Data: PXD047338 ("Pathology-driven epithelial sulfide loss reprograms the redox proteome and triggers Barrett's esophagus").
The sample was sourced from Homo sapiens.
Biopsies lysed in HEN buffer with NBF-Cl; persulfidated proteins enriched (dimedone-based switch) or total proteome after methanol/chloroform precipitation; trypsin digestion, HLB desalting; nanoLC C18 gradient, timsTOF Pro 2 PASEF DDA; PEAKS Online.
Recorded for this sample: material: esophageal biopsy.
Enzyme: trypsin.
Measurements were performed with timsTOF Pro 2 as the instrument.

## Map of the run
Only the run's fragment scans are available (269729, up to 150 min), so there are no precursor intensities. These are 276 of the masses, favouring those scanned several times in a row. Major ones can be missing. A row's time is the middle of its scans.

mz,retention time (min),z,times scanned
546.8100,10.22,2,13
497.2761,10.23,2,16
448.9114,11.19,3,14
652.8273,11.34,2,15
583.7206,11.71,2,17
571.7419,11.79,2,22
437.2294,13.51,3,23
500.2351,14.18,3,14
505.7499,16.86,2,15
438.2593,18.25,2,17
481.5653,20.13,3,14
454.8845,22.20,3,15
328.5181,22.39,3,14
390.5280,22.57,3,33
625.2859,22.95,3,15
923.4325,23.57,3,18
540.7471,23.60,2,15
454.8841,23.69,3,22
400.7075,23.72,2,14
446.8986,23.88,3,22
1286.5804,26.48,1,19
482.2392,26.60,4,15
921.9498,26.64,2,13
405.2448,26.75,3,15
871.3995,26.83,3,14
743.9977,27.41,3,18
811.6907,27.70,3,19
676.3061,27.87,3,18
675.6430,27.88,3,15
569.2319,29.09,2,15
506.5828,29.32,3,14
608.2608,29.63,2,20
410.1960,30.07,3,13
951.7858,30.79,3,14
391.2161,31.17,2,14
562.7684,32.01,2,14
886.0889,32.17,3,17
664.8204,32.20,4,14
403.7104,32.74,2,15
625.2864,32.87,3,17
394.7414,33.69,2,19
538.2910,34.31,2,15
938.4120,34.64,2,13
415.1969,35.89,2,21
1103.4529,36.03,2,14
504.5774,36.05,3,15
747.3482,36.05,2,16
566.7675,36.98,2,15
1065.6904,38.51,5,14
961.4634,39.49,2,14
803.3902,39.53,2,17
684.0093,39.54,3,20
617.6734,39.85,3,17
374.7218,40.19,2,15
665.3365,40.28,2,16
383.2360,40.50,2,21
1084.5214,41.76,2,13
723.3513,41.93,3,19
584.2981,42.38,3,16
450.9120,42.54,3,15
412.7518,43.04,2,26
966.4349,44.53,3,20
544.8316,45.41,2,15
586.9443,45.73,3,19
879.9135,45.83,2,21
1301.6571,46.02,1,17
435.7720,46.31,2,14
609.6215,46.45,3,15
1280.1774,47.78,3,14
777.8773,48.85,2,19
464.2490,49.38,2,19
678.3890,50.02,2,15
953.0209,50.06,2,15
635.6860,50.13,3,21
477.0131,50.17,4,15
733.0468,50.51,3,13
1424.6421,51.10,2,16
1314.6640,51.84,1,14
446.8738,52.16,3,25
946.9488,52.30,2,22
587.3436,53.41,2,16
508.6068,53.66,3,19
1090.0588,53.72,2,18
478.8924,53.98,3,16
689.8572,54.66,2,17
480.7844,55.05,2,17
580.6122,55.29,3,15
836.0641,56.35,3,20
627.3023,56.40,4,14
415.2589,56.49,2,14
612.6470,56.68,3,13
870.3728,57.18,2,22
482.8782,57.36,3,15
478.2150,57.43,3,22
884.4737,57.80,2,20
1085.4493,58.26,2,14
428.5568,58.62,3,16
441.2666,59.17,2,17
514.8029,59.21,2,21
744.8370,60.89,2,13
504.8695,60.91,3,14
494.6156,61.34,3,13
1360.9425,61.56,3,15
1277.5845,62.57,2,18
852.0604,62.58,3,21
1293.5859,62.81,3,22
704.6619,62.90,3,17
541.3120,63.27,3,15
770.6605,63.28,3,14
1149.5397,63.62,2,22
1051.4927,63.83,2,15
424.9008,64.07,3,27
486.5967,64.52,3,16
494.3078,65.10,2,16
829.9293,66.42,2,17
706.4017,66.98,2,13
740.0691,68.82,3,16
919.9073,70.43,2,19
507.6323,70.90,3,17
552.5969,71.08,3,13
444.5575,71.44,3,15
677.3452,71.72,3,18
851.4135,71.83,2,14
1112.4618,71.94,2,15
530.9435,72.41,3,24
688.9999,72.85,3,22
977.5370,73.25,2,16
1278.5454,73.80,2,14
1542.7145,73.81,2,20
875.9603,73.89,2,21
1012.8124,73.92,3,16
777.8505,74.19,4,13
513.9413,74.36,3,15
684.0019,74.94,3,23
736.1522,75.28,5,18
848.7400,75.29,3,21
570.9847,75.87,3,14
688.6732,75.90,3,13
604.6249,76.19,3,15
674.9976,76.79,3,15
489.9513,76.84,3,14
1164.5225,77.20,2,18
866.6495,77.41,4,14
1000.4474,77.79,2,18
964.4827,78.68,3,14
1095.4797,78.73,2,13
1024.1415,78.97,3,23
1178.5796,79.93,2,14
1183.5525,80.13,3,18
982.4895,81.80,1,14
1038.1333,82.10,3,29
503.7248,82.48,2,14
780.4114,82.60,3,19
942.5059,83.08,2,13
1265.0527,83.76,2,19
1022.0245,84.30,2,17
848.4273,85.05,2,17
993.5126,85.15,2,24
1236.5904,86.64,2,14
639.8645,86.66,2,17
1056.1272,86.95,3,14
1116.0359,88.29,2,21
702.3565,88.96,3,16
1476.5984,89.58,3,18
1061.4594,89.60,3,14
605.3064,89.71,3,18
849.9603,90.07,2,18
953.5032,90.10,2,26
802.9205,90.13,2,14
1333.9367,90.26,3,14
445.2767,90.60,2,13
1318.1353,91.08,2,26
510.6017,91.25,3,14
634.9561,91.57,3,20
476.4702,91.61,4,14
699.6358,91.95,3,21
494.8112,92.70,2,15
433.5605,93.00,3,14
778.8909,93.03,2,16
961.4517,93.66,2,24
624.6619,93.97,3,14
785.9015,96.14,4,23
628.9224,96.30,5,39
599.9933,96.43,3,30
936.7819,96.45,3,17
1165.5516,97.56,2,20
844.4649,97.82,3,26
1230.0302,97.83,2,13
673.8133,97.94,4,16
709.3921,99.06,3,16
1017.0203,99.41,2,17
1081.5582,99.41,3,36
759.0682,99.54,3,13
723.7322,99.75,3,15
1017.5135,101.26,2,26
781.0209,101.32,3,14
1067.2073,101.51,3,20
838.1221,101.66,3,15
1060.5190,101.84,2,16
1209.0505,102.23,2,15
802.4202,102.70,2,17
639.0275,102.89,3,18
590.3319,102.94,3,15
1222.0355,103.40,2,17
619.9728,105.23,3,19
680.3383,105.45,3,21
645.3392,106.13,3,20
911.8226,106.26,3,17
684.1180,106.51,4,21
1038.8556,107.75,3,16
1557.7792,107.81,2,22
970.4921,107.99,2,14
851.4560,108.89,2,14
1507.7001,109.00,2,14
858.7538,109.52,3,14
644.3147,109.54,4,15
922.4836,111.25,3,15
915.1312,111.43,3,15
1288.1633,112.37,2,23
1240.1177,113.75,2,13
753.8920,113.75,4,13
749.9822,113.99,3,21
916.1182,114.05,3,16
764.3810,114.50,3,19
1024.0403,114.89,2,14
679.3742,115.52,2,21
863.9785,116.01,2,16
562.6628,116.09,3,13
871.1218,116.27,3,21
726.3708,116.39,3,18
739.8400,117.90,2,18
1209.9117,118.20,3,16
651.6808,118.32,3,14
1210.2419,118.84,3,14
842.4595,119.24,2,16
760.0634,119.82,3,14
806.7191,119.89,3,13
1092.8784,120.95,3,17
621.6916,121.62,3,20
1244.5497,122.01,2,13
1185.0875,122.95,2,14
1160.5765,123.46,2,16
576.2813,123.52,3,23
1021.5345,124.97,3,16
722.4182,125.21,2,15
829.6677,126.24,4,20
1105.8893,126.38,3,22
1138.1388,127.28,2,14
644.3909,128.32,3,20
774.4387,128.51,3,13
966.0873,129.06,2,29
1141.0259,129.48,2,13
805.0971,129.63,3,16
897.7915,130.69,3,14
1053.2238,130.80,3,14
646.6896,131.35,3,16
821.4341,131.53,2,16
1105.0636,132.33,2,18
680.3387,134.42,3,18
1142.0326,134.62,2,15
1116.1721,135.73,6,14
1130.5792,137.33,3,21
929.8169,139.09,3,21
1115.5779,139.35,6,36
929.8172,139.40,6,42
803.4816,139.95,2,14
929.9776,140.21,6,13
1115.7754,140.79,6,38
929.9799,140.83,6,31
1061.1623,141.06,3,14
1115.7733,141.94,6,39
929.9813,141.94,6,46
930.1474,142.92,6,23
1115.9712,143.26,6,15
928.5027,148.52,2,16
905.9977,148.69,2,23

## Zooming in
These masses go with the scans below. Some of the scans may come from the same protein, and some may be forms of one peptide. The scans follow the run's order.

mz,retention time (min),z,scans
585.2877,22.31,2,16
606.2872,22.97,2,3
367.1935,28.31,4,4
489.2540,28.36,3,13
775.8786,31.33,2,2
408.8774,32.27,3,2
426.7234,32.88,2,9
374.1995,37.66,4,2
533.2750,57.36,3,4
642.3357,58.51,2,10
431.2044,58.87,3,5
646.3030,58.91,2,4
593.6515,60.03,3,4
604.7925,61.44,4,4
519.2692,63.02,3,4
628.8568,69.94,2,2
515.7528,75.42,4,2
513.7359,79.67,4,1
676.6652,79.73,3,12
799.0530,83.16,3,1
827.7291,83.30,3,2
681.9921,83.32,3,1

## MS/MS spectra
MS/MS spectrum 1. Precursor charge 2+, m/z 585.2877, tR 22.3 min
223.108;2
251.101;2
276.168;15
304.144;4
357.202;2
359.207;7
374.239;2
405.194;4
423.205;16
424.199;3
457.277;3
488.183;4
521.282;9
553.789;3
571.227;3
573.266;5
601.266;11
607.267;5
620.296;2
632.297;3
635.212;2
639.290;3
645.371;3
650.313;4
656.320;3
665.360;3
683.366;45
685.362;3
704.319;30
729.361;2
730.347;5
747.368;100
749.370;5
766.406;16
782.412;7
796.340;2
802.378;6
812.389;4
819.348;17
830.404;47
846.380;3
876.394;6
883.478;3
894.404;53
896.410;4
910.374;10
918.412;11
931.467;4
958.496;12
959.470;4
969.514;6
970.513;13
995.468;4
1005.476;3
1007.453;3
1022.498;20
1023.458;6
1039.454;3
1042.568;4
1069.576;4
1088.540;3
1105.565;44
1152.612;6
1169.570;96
Peptide candidates:
1. FKM(ox)PEM(ox)NIK	99%
Labelled peaks:
276.168: b(2)
359.207: b(3)-CH4SO
374.239: y(3)
405.194: b(3)-H2O
423.205: b(3)
457.277: y(4)-CH4SO
488.183: int. PEM(ox)N
521.282: y(4)
601.266: int. PEM(ox)NI
632.297: y(5)-H2O
650.313: y(5)
683.366: y(6)-CH4SO
729.361: y(6)-H2O
730.347: y(6)-NH3
747.368: y(6)
796.340: b(6)
830.404: y(7)-CH4SO
846.380: b(7)-CH4SO
876.394: y(7)-H2O
894.404: y(7)
910.374: b(7)
958.496: y(8)-CH4SO
995.468: a(8)
1005.476: y(8)-NH3
1022.498: y(8)
1023.458: b(8)
1169.570: precursor

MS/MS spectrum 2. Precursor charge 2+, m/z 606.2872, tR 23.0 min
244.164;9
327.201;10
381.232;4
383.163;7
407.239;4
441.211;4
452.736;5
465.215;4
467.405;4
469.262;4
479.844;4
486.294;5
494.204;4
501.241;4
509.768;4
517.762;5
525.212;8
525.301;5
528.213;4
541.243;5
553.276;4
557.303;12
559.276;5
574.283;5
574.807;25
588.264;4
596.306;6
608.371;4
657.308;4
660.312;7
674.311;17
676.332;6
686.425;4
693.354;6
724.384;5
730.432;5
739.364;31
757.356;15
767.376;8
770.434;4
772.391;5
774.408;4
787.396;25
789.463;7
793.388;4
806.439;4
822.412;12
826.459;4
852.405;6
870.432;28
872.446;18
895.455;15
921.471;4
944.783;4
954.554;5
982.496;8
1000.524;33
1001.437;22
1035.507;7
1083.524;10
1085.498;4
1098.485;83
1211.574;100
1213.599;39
Peptide candidates:
1. LPDM(ox)SVKT(ph)PK	95%
Labelled peaks:
244.164: y(2)
327.201: y(3)-H3PO4
541.243: y(9)-NH3^2
553.276: y(4)
557.303: precursor-H3PO4^2
674.311: int. PDM(ox)SVK
739.364: y(6)
787.396: b(7)
822.412: y(7)-CH4SO
870.432: b(8)-H3PO4
1000.524: y(9)-H3PO4
1001.437: y(8)
1098.485: y(9)
1211.574: precursor

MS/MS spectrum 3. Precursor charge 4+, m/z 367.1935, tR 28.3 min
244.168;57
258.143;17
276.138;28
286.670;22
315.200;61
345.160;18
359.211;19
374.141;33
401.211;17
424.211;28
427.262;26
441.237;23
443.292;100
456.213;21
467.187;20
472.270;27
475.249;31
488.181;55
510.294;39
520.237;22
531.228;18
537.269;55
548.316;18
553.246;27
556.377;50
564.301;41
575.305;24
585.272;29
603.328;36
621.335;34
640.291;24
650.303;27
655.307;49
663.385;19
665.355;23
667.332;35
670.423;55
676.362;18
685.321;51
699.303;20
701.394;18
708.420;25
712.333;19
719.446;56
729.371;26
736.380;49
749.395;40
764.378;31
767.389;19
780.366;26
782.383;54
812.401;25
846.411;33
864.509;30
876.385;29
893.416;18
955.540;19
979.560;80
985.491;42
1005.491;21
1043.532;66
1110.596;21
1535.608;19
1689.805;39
Peptide candidates:
1. FKM(ox)PEM(ox)NIKAPK	90%
Labelled peaks:
244.168: y(2)
315.200: y(3)
443.292: y(4)
556.377: y(5)
670.423: y(6)
1043.532: y(9)

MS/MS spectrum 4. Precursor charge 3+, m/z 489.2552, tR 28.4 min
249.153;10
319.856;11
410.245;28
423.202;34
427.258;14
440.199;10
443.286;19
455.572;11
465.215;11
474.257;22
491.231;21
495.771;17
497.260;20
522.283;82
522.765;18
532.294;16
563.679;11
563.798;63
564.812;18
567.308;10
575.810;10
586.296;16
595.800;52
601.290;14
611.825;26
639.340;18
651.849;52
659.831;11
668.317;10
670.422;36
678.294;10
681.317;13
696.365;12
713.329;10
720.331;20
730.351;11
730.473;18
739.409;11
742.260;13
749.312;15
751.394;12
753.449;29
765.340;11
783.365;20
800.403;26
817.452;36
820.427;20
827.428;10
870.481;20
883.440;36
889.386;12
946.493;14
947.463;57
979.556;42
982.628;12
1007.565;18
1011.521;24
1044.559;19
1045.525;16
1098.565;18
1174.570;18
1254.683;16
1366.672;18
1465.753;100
Relative to scan 1, the neutral mass is about 296.18 Da heavier. Shared peaks include scan 1's b(3). Shifted by that mass: that scan's y(3) to 670.422 (y(6) here), y(4) to 817.452 (y(7) here), y(5) to 946.493 (y(8) here).
Peptide candidates:
1. FKM(ox)PEM(ox)NIKAPK	90%
Labelled peaks:
423.202: b(3)
443.286: y(4)
522.283: y(9)^2
563.798: y(10)-CH4SO^2
595.800: y(10)^2
659.831: y(11)^2
670.422: y(6)
817.452: y(7)
946.493: y(8)
979.556: y(9)-CH4SO
1254.683: y(11)-CH4SO
1465.753: precursor

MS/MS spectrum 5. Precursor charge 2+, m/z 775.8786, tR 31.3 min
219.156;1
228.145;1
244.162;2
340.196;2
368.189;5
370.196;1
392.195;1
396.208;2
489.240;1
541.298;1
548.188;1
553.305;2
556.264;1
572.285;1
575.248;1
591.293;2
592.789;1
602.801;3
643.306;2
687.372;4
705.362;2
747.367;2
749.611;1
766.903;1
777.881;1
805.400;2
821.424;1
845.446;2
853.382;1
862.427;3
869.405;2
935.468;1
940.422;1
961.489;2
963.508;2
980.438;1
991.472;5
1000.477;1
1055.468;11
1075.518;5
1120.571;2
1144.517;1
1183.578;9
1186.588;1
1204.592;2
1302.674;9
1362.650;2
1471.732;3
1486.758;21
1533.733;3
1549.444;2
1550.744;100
Peptide candidates:
1. GPNVKGEYDVTM(ox)PK	90%
Labelled peaks:
244.162: y(2)
340.196: a(4)
368.189: b(4)
553.305: b(6)
747.367: y(13)^2
869.405: y(7)
980.438: y(8)-H2O
991.472: y(9)-CH4SO
1055.468: y(9)
1183.578: y(10)
1550.744: precursor

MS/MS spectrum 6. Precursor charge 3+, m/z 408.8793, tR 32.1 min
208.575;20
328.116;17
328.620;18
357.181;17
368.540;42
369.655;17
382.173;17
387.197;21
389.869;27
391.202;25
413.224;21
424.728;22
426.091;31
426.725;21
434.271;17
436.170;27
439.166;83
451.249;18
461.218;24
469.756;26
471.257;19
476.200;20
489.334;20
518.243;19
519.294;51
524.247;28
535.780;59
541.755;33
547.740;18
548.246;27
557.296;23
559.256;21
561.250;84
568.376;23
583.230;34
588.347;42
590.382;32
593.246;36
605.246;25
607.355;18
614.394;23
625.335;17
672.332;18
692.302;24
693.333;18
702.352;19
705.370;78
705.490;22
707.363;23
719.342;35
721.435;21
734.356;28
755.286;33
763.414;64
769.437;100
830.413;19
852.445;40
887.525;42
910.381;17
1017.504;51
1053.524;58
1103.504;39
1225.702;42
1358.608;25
Peptide candidates:
1. GPDWHLKM(ox)PK	95%
Labelled peaks:
389.869: y(9)^3
391.202: y(3)
469.756: y(7)-NH3^2
519.294: y(4)
535.780: y(8)^2
593.246: b(5)
769.437: y(6)
1053.524: y(8)-NH3

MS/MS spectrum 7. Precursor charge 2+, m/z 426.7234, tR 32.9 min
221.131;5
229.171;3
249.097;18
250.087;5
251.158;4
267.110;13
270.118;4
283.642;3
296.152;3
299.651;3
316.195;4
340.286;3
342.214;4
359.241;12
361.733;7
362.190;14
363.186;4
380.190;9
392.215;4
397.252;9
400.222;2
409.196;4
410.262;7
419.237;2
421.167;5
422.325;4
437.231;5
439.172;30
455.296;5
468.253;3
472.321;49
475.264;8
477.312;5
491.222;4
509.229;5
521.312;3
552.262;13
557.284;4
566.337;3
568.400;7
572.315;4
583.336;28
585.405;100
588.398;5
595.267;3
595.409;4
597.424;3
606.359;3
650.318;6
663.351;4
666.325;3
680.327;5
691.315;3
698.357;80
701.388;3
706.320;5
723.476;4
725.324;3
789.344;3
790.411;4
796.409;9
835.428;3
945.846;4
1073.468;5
Peptide candidates:
1. GPDWHLK	90%
Labelled peaks:
397.252: y(3)
437.231: int. WHL
439.172: int. DWH
583.336: y(4)
698.357: y(5)
706.320: b(6)
Looks chimeric with: EHLLLAR (2+, m/z 426.26): b(2) 267.110, y(3) 359.241, b(3) 380.190, y(4) 472.321, y(5) 585.405, b(5) 606.359

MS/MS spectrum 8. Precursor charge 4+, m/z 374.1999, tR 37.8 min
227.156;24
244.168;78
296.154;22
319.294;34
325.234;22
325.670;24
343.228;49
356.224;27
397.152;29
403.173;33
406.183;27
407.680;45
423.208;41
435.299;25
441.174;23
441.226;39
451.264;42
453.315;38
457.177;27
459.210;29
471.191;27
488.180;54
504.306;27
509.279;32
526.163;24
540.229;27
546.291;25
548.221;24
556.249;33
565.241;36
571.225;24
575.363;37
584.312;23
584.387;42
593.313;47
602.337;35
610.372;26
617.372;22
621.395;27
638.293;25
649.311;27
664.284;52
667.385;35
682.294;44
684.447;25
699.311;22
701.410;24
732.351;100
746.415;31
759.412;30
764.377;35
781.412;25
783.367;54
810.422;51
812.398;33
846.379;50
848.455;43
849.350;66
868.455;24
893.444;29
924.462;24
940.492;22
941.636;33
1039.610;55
Peptide candidates:
1. FKM(ox)PEM(ox)NIKVPK	90%
Labelled peaks:
244.168: y(2)
343.228: y(3)
406.183: b(3)-NH3
423.208: b(3)
453.315: y(4)-H2O
649.311: b(5)
846.379: b(7)-CH4SO

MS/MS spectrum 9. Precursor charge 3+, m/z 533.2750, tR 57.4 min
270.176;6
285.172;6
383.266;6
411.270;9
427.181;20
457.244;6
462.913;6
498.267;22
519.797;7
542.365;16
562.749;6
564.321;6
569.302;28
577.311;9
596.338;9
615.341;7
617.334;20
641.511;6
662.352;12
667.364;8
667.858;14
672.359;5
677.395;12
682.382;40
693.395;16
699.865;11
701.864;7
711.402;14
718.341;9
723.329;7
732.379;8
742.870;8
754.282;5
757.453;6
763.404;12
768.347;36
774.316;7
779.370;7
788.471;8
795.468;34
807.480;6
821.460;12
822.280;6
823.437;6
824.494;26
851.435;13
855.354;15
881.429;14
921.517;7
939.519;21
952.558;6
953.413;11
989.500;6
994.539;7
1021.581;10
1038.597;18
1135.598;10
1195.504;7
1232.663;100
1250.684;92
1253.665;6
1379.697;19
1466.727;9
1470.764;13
Peptide candidates:
1. ISM(ox)PDVDLHMK(me)GPK	30%
2. other	70%
Labelled peaks:
519.797: y(9)^2
577.311: y(10)^2
617.334: y(11)-NH3^2
711.402: y(6)
742.870: y(13)^2
824.494: y(7)
921.517: y(8)-H2O
939.519: y(8)
1038.597: y(9)
1135.598: y(10)-H2O
1232.663: y(11)-H2O
1250.684: y(11)
1379.697: y(12)-H2O
1466.727: y(13)-H2O

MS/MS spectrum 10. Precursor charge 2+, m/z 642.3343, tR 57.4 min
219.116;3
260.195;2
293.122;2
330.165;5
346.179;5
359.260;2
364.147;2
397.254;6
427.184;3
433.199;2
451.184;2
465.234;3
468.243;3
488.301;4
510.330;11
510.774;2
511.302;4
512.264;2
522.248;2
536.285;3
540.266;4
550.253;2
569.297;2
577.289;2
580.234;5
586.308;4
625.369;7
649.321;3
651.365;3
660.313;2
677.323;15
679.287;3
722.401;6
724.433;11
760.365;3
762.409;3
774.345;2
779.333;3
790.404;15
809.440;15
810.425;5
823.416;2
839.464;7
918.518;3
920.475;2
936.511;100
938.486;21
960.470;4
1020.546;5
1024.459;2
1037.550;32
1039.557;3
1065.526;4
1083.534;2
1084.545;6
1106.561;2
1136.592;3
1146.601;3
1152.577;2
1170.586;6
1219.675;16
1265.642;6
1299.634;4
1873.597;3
Peptide candidates:
1. ISM(ox)PDVDLHLK	75%
2. other	25%
Labelled peaks:
260.195: y(2)
397.254: y(3)
427.184: int. PDVD
510.330: y(4)
540.266: int. PDVDL
577.289: y(10)-NH3^2
625.369: y(5)
677.323: int. PDVDLH
724.433: y(6)
774.345: b(7)
823.416: b(8)-CH4SO
839.464: y(7)
918.518: y(8)-H2O
936.511: y(8)
960.470: b(9)-CH4SO
1024.459: b(9)
1065.526: y(9)-H2O
1083.534: y(9)
1152.577: y(10)-H2O
1170.586: y(10)

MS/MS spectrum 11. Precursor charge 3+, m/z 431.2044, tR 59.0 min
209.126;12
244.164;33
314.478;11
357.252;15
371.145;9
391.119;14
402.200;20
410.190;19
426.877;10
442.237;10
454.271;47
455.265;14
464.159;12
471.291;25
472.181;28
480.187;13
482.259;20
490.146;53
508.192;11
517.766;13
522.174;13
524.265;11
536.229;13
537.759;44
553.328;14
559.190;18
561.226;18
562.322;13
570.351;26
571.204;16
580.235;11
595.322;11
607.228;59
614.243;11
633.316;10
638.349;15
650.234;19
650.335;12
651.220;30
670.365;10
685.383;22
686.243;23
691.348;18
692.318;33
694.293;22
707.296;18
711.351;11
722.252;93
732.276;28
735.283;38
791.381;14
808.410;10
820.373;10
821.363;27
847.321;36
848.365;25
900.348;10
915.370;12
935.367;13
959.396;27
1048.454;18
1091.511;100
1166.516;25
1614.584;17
Peptide candidates: no reliable match

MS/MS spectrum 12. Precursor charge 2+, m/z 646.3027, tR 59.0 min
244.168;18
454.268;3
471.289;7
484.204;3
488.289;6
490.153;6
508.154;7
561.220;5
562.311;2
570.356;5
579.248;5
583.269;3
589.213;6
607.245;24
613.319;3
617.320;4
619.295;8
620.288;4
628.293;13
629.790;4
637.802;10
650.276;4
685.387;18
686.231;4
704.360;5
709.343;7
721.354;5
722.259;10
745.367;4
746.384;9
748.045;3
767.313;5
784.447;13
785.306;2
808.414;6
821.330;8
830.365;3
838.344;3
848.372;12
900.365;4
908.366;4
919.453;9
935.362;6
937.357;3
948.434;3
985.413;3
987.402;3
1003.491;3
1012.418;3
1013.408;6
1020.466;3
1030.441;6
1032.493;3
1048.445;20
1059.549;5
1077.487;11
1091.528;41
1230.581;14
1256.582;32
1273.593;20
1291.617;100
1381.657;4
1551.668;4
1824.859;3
Peptide candidates:
1. AEGPEVDVNLPK plus an aluminium ion in place of three protons (+23.958 Da), site not determined	90%
Labelled peaks:
244.168: y(2)
454.268: y(4)-NH3
471.289: y(4)
484.204: b(5)
570.356: y(5)
583.269: b(6)
637.802: precursor-NH3^2
709.343: y(6)
722.259: b(7)
808.414: y(7)
821.330: b(8)
919.453: y(8)-H2O
935.362: b(9)
1030.441: b(10)-H2O
1048.445: b(10)
1091.528: y(10)

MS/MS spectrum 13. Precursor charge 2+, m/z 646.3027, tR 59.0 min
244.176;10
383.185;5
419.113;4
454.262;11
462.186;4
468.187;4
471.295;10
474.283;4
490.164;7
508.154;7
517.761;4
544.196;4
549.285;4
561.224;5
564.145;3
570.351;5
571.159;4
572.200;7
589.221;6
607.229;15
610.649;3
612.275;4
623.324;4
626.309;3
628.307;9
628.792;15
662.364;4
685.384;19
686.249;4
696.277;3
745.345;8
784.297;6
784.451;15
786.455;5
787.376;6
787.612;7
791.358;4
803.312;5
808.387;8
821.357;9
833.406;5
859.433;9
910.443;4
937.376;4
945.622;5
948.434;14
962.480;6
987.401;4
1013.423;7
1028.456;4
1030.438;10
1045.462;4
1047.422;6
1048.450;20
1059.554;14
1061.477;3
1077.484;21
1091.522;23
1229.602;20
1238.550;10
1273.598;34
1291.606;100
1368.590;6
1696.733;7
Same precursor as scan 12 and at about the same time. A modification may sit on another residue here, which would move the fragments between the two sites. Shared peaks include scan 12's b(10), y(4), y(5) and y(10).
Peptide candidates:
1. AEGPEVDVNLPK + an aluminium ion in place of three protons (+23.958 Da) (site open)	90%
Labelled peaks:
454.262: y(4)-NH3
471.295: y(4)
508.154: b(5)
517.761: y(9)^2
570.351: y(5)
589.221: b(6)-H2O
607.229: b(6)
685.384: y(6)
784.451: y(7)
803.312: b(8)-H2O
1030.438: b(10)-H2O
1048.450: b(10)
1091.522: y(10)
1291.606: precursor

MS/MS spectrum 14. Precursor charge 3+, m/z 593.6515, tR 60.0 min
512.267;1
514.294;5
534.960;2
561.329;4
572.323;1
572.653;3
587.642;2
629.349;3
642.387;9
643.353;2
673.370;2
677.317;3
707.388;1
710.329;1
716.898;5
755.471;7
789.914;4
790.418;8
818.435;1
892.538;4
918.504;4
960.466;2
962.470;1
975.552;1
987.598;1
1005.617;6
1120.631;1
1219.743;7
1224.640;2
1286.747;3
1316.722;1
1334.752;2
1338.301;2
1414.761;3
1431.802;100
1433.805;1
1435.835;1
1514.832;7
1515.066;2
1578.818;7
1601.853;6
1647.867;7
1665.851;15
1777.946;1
Peptide candidates:
1. ISM(ox)PDVDLHLKGPNVK	99%
Labelled peaks:
514.294: y(5)
587.642: precursor-H2O^3
642.387: y(6)
677.317: int. PDVDLH
707.388: y(13)-H2O^2
710.329: b(7)-CH4SO
755.471: y(7)
789.914: y(14)^2
892.538: y(8)
960.466: b(9)-CH4SO
1005.617: y(9)
1120.631: y(10)
1316.722: y(12)-H2O
1334.752: y(12)
1414.761: y(13)-NH3
1431.802: y(13)
1578.818: y(14)
1601.853: y(15)-CH4SO
1647.867: y(15)-H2O
1665.851: y(15)

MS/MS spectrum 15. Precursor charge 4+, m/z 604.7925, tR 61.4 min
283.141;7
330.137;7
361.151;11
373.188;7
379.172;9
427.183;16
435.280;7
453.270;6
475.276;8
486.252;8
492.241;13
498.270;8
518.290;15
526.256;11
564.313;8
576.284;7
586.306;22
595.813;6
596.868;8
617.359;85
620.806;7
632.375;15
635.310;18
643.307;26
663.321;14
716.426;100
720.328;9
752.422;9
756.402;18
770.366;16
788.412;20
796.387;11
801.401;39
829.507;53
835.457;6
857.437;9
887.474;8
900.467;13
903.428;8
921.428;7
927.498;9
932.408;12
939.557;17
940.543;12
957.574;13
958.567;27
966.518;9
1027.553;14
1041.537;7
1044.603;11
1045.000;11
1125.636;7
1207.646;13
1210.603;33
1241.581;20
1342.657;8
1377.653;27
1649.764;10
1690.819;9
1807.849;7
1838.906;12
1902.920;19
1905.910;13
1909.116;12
Peptide candidates:
1. VDIDAPDVDVHGPDW(ox)HLKM(ox)PK	30%
2. other	70%
Labelled peaks:
373.188: y(3)-H2O
486.252: y(7)^2
620.806: y(10)^2
632.375: y(5)
752.422: y(6)-NH3
796.387: y(13)^2
903.428: y(15)^2
1045.000: y(18)^2
1377.653: y(11)
1690.819: y(14)
1838.906: y(16)-CH4SO
1902.920: y(16)

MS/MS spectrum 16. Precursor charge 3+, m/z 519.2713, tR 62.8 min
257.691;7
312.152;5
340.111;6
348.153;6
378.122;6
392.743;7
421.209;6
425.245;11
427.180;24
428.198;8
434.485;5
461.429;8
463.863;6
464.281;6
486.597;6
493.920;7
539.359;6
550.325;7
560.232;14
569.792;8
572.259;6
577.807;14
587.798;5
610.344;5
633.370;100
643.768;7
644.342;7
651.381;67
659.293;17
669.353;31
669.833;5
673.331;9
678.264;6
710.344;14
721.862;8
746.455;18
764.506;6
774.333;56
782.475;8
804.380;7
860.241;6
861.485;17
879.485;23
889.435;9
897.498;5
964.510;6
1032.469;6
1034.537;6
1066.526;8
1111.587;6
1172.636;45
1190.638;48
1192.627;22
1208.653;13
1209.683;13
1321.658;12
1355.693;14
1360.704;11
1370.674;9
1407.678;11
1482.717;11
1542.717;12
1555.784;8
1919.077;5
Peptide candidates:
1. ISM(ox)PDVDLHVKGTK	90%
Labelled peaks:
312.152: int. PDV
348.153: b(3)
427.180: int. PDVD
560.232: b(5)
651.381: y(6)-H2O
659.293: b(6)
669.353: y(12)-H2O^2
669.833: y(12)-NH3^2
721.862: y(13)^2
774.333: b(7)
782.475: y(7)
879.485: y(8)-H2O
897.498: y(8)
1111.587: y(10)
1190.638: y(11)-H2O
1208.653: y(11)
1355.693: y(12)

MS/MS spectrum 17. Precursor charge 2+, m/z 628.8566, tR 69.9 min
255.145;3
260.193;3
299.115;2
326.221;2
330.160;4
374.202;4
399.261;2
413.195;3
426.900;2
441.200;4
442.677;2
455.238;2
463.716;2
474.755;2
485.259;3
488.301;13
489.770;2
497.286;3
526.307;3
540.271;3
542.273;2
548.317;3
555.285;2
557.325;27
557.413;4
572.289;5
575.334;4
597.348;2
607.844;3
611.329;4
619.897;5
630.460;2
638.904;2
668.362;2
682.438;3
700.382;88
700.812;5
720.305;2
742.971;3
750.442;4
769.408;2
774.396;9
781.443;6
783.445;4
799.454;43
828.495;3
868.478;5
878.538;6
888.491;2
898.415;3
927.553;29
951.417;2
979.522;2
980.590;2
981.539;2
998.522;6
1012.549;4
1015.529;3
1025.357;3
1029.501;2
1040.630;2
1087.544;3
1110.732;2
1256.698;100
Peptide candidates:
1. SEIKVPDVELK	99%
Labelled peaks:
260.193: y(2)
330.160: b(3)
488.301: y(4)
557.325: b(5)
700.382: y(6)
769.408: b(7)
781.443: y(7)-H2O
799.454: y(7)
868.478: b(8)
927.553: y(8)
979.522: b(9)-H2O
1040.630: y(9)
1256.698: precursor

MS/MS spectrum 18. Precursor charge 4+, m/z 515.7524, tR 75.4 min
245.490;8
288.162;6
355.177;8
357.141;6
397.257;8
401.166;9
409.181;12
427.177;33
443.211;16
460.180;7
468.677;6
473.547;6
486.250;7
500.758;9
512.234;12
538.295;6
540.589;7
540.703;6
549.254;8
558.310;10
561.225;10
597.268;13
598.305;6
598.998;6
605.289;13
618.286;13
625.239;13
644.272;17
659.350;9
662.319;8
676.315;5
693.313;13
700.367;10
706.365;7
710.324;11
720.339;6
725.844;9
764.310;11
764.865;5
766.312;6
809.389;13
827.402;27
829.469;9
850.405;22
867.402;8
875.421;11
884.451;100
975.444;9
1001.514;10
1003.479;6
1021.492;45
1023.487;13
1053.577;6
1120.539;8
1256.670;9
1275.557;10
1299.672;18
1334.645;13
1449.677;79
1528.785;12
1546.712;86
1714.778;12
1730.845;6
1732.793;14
Peptide candidates:
1. VDIDAPDVDVHGPDW(diox)HLK	85%
2. other	15%
Labelled peaks:
397.257: y(3)
409.181: int. DVHG
443.211: b(4)
598.305: y(4)-NH3
618.286: y(10)^2
764.865: y(13)-H2O^2
809.389: y(14)^2
827.402: y(6)
867.402: y(7)-NH3
1003.479: y(8)-H2O
1021.492: y(8)
1120.539: y(9)
1334.645: y(11)
1449.677: y(12)
1546.712: y(13)
1714.778: y(15)-H2O
1732.793: y(15)

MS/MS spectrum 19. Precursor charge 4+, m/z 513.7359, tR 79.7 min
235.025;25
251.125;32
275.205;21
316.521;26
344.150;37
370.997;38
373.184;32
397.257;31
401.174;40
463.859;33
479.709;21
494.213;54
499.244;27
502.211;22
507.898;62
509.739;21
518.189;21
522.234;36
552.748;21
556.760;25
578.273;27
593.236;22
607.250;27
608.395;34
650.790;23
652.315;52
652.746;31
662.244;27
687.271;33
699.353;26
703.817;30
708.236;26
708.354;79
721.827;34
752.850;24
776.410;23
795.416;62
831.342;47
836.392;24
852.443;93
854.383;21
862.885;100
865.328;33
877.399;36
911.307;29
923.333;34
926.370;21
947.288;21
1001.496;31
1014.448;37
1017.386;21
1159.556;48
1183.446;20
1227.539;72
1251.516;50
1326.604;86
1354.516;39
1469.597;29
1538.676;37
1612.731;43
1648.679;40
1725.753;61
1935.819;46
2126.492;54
Peptide candidates:
1. VDIDAPDVDVHGPDWHLK plus an aluminium ion in place of three protons (+23.958 Da), site not determined	40%
2. other	60%
Labelled peaks:
397.257: y(3)
795.416: y(6)
852.443: y(7)
854.383: y(15)-NH3^2
862.885: y(15)^2
1227.539: y(10)
1326.604: y(11)
1469.597: b(14)
1538.676: y(13)
1935.819: y(17)-NH3

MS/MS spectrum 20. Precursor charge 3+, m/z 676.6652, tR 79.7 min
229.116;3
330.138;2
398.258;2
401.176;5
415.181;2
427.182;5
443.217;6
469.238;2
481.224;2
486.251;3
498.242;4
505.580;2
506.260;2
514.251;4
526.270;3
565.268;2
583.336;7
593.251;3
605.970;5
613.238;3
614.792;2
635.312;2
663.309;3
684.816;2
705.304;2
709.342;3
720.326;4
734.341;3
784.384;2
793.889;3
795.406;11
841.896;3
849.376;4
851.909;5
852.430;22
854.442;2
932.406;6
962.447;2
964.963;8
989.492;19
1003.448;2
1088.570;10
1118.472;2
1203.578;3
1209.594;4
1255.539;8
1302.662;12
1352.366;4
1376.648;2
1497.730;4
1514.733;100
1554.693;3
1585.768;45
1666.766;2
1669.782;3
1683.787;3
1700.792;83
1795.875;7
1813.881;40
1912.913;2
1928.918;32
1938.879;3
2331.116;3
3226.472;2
Against scan 18, the neutral mass is about 32.01 Da lighter. The peaks in common include that scan's b(4). Moved by the same mass: scan 18's y(6) to 795.406, y(8) to 989.492, y(11) to 1302.662, y(13) to 1514.733, y(15) to 1700.792.
Peptide candidates:
1. VDIDAPDVDVHGPDWHLK	99%
Labelled peaks:
229.116: int. DI
415.181: int. DIDA
427.182: int. PDVD
443.217: b(4)
486.251: y(8)-H2O^2
514.251: b(5)
583.336: y(4)
663.309: int. PDVDVH
709.342: y(12)^2
784.384: y(14)-H2O^2
795.406: y(6)
841.896: y(15)-H2O^2
852.430: y(7)
964.963: y(17)^2
989.492: y(8)
1088.570: y(9)
1203.578: y(10)
1302.662: y(11)
1497.730: y(13)-NH3
1514.733: y(13)
1585.768: y(14)
1683.787: y(15)-NH3
1700.792: y(15)
1795.875: y(16)-H2O
1813.881: y(16)
1928.918: y(17)

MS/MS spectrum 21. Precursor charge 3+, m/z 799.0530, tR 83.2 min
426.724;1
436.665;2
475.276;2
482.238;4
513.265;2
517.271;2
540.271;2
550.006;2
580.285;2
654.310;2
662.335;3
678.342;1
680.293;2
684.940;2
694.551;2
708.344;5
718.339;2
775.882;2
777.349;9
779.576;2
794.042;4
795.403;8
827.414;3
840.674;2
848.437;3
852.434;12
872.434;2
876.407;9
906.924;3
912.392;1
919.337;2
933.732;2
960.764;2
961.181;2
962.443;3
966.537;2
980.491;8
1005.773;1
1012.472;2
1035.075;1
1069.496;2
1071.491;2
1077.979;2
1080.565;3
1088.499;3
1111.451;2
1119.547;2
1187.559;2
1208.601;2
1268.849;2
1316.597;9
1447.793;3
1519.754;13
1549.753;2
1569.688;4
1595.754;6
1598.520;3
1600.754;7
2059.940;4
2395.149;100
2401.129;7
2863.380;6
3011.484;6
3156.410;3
Peptide candidates:
1. SAKM(ox)DIDVPDVEVQGPDWHLK	90%
Labelled peaks:
426.724: y(7)^2
482.238: y(8)-NH3^2
708.344: b(13)^2
777.349: b(7)
795.403: y(6)
852.434: y(7)
876.407: b(8)
906.924: b(17)^2
980.491: y(8)
1088.499: b(10)
1187.559: b(11)
1208.601: y(10)
1316.597: b(12)
1519.754: y(13)
1600.754: b(15)
2395.149: precursor

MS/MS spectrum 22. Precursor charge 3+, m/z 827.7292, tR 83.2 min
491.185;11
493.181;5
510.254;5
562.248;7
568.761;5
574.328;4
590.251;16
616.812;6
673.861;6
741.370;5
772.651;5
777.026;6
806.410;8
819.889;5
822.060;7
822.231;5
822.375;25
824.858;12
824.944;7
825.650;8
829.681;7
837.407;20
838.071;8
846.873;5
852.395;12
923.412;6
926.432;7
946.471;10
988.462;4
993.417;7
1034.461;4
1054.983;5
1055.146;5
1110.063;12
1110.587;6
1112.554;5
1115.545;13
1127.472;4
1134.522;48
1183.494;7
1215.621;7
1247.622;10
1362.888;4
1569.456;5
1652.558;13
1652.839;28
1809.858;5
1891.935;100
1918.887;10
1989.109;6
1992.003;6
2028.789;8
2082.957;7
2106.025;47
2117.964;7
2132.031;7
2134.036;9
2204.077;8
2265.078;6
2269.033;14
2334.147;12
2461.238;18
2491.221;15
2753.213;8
Peptide candidates:
1. M(ox)DIDVPDVEVQGPDWHLKM(ox)PK	90%
Labelled peaks:
491.185: b(4)
590.251: b(5)
822.060: precursor-NH3^3
946.471: y(16)^2
1110.063: y(19)^2
1891.935: y(16)
2106.025: y(18)
2334.147: y(20)

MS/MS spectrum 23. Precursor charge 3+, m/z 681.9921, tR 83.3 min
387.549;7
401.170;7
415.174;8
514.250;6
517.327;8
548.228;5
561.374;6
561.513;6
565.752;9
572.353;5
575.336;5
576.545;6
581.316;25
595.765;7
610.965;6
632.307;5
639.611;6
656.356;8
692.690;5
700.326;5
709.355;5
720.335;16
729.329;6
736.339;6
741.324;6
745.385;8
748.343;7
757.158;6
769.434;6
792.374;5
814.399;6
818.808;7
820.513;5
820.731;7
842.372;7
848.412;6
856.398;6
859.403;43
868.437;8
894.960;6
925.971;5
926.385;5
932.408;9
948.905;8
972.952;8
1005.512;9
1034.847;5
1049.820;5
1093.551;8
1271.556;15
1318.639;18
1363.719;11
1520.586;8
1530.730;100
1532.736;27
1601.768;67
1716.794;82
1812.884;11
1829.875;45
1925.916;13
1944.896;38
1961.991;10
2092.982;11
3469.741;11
Peptide candidates:
1. VDIDAPDVDVHGPDW(ox)HLK	25%
2. other	75%
Labelled peaks:
514.250: b(5)
581.316: y(4)-H2O
792.374: y(14)-H2O^2
868.437: y(7)
972.952: y(17)^2
1318.639: y(11)
1530.730: y(13)
1601.768: y(14)
1716.794: y(15)
1829.875: y(16)
1944.896: y(17)

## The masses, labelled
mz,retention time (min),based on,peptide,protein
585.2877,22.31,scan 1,FKM(ox)PEM(ox)NIK,AHNAK
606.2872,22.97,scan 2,LPDM(ox)SVKT(ph)PK,AHNAK
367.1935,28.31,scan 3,FKM(ox)PEM(ox)NIKAPK,AHNAK
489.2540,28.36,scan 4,FKM(ox)PEM(ox)NIKAPK,AHNAK
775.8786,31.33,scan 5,GPNVKGEYDVTM(ox)PK,AHNAK
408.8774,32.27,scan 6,GPDWHLKM(ox)PK,AHNAK
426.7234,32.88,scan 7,GPDWHLK,AHNAK
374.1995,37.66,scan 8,FKM(ox)PEM(ox)NIKVPK,AHNAK
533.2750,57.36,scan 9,ISM(ox)PDVDLHMK(me)GPK (only a guess),"AHNAK, if the peptide is right"
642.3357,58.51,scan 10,ISM(ox)PDVDLHLK (uncertain),"AHNAK, if the peptide is right"
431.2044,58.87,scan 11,unknown,-
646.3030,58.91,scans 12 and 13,"AEGPEVDVNLPK plus an aluminium ion in place of three protons (+23.958 Da), site not determined",AHNAK
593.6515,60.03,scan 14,ISM(ox)PDVDLHLKGPNVK,AHNAK
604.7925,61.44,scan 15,VDIDAPDVDVHGPDW(ox)HLKM(ox)PK (only a guess),"AHNAK, if the peptide is right"
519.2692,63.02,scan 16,ISM(ox)PDVDLHVKGTK,AHNAK
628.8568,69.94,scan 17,SEIKVPDVELK,AHNAK
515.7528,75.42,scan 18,VDIDAPDVDVHGPDW(diox)HLK,AHNAK
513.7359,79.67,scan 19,VDIDAPDVDVHGPDWHLK with an aluminium ion in place of three protons (+23.958 Da); the site is not settled (only a guess),"AHNAK, if the peptide is right"
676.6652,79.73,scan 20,VDIDAPDVDVHGPDWHLK,AHNAK
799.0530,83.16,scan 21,SAKM(ox)DIDVPDVEVQGPDWHLK,AHNAK
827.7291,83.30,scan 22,M(ox)DIDVPDVEVQGPDWHLKM(ox)PK,AHNAK
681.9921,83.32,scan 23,VDIDAPDVDVHGPDW(ox)HLK (only a guess),"AHNAK, if the peptide is right"

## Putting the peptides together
- Scans 1, 2, 3, 4, 5, 6, 7, 8, 12, 13, 14, 16, 17, 18, 20, 21 and 22: 14 peptides of Neuroblast differentiation-associated protein AHNAK (AHNAK, Q09666). These scans cover residues 687-710, 731-751, 764-775, 806-842, 845-879 and 934-945 of its 5890 residues. Scans 9, 10, 15, 19 and 23 may belong here too.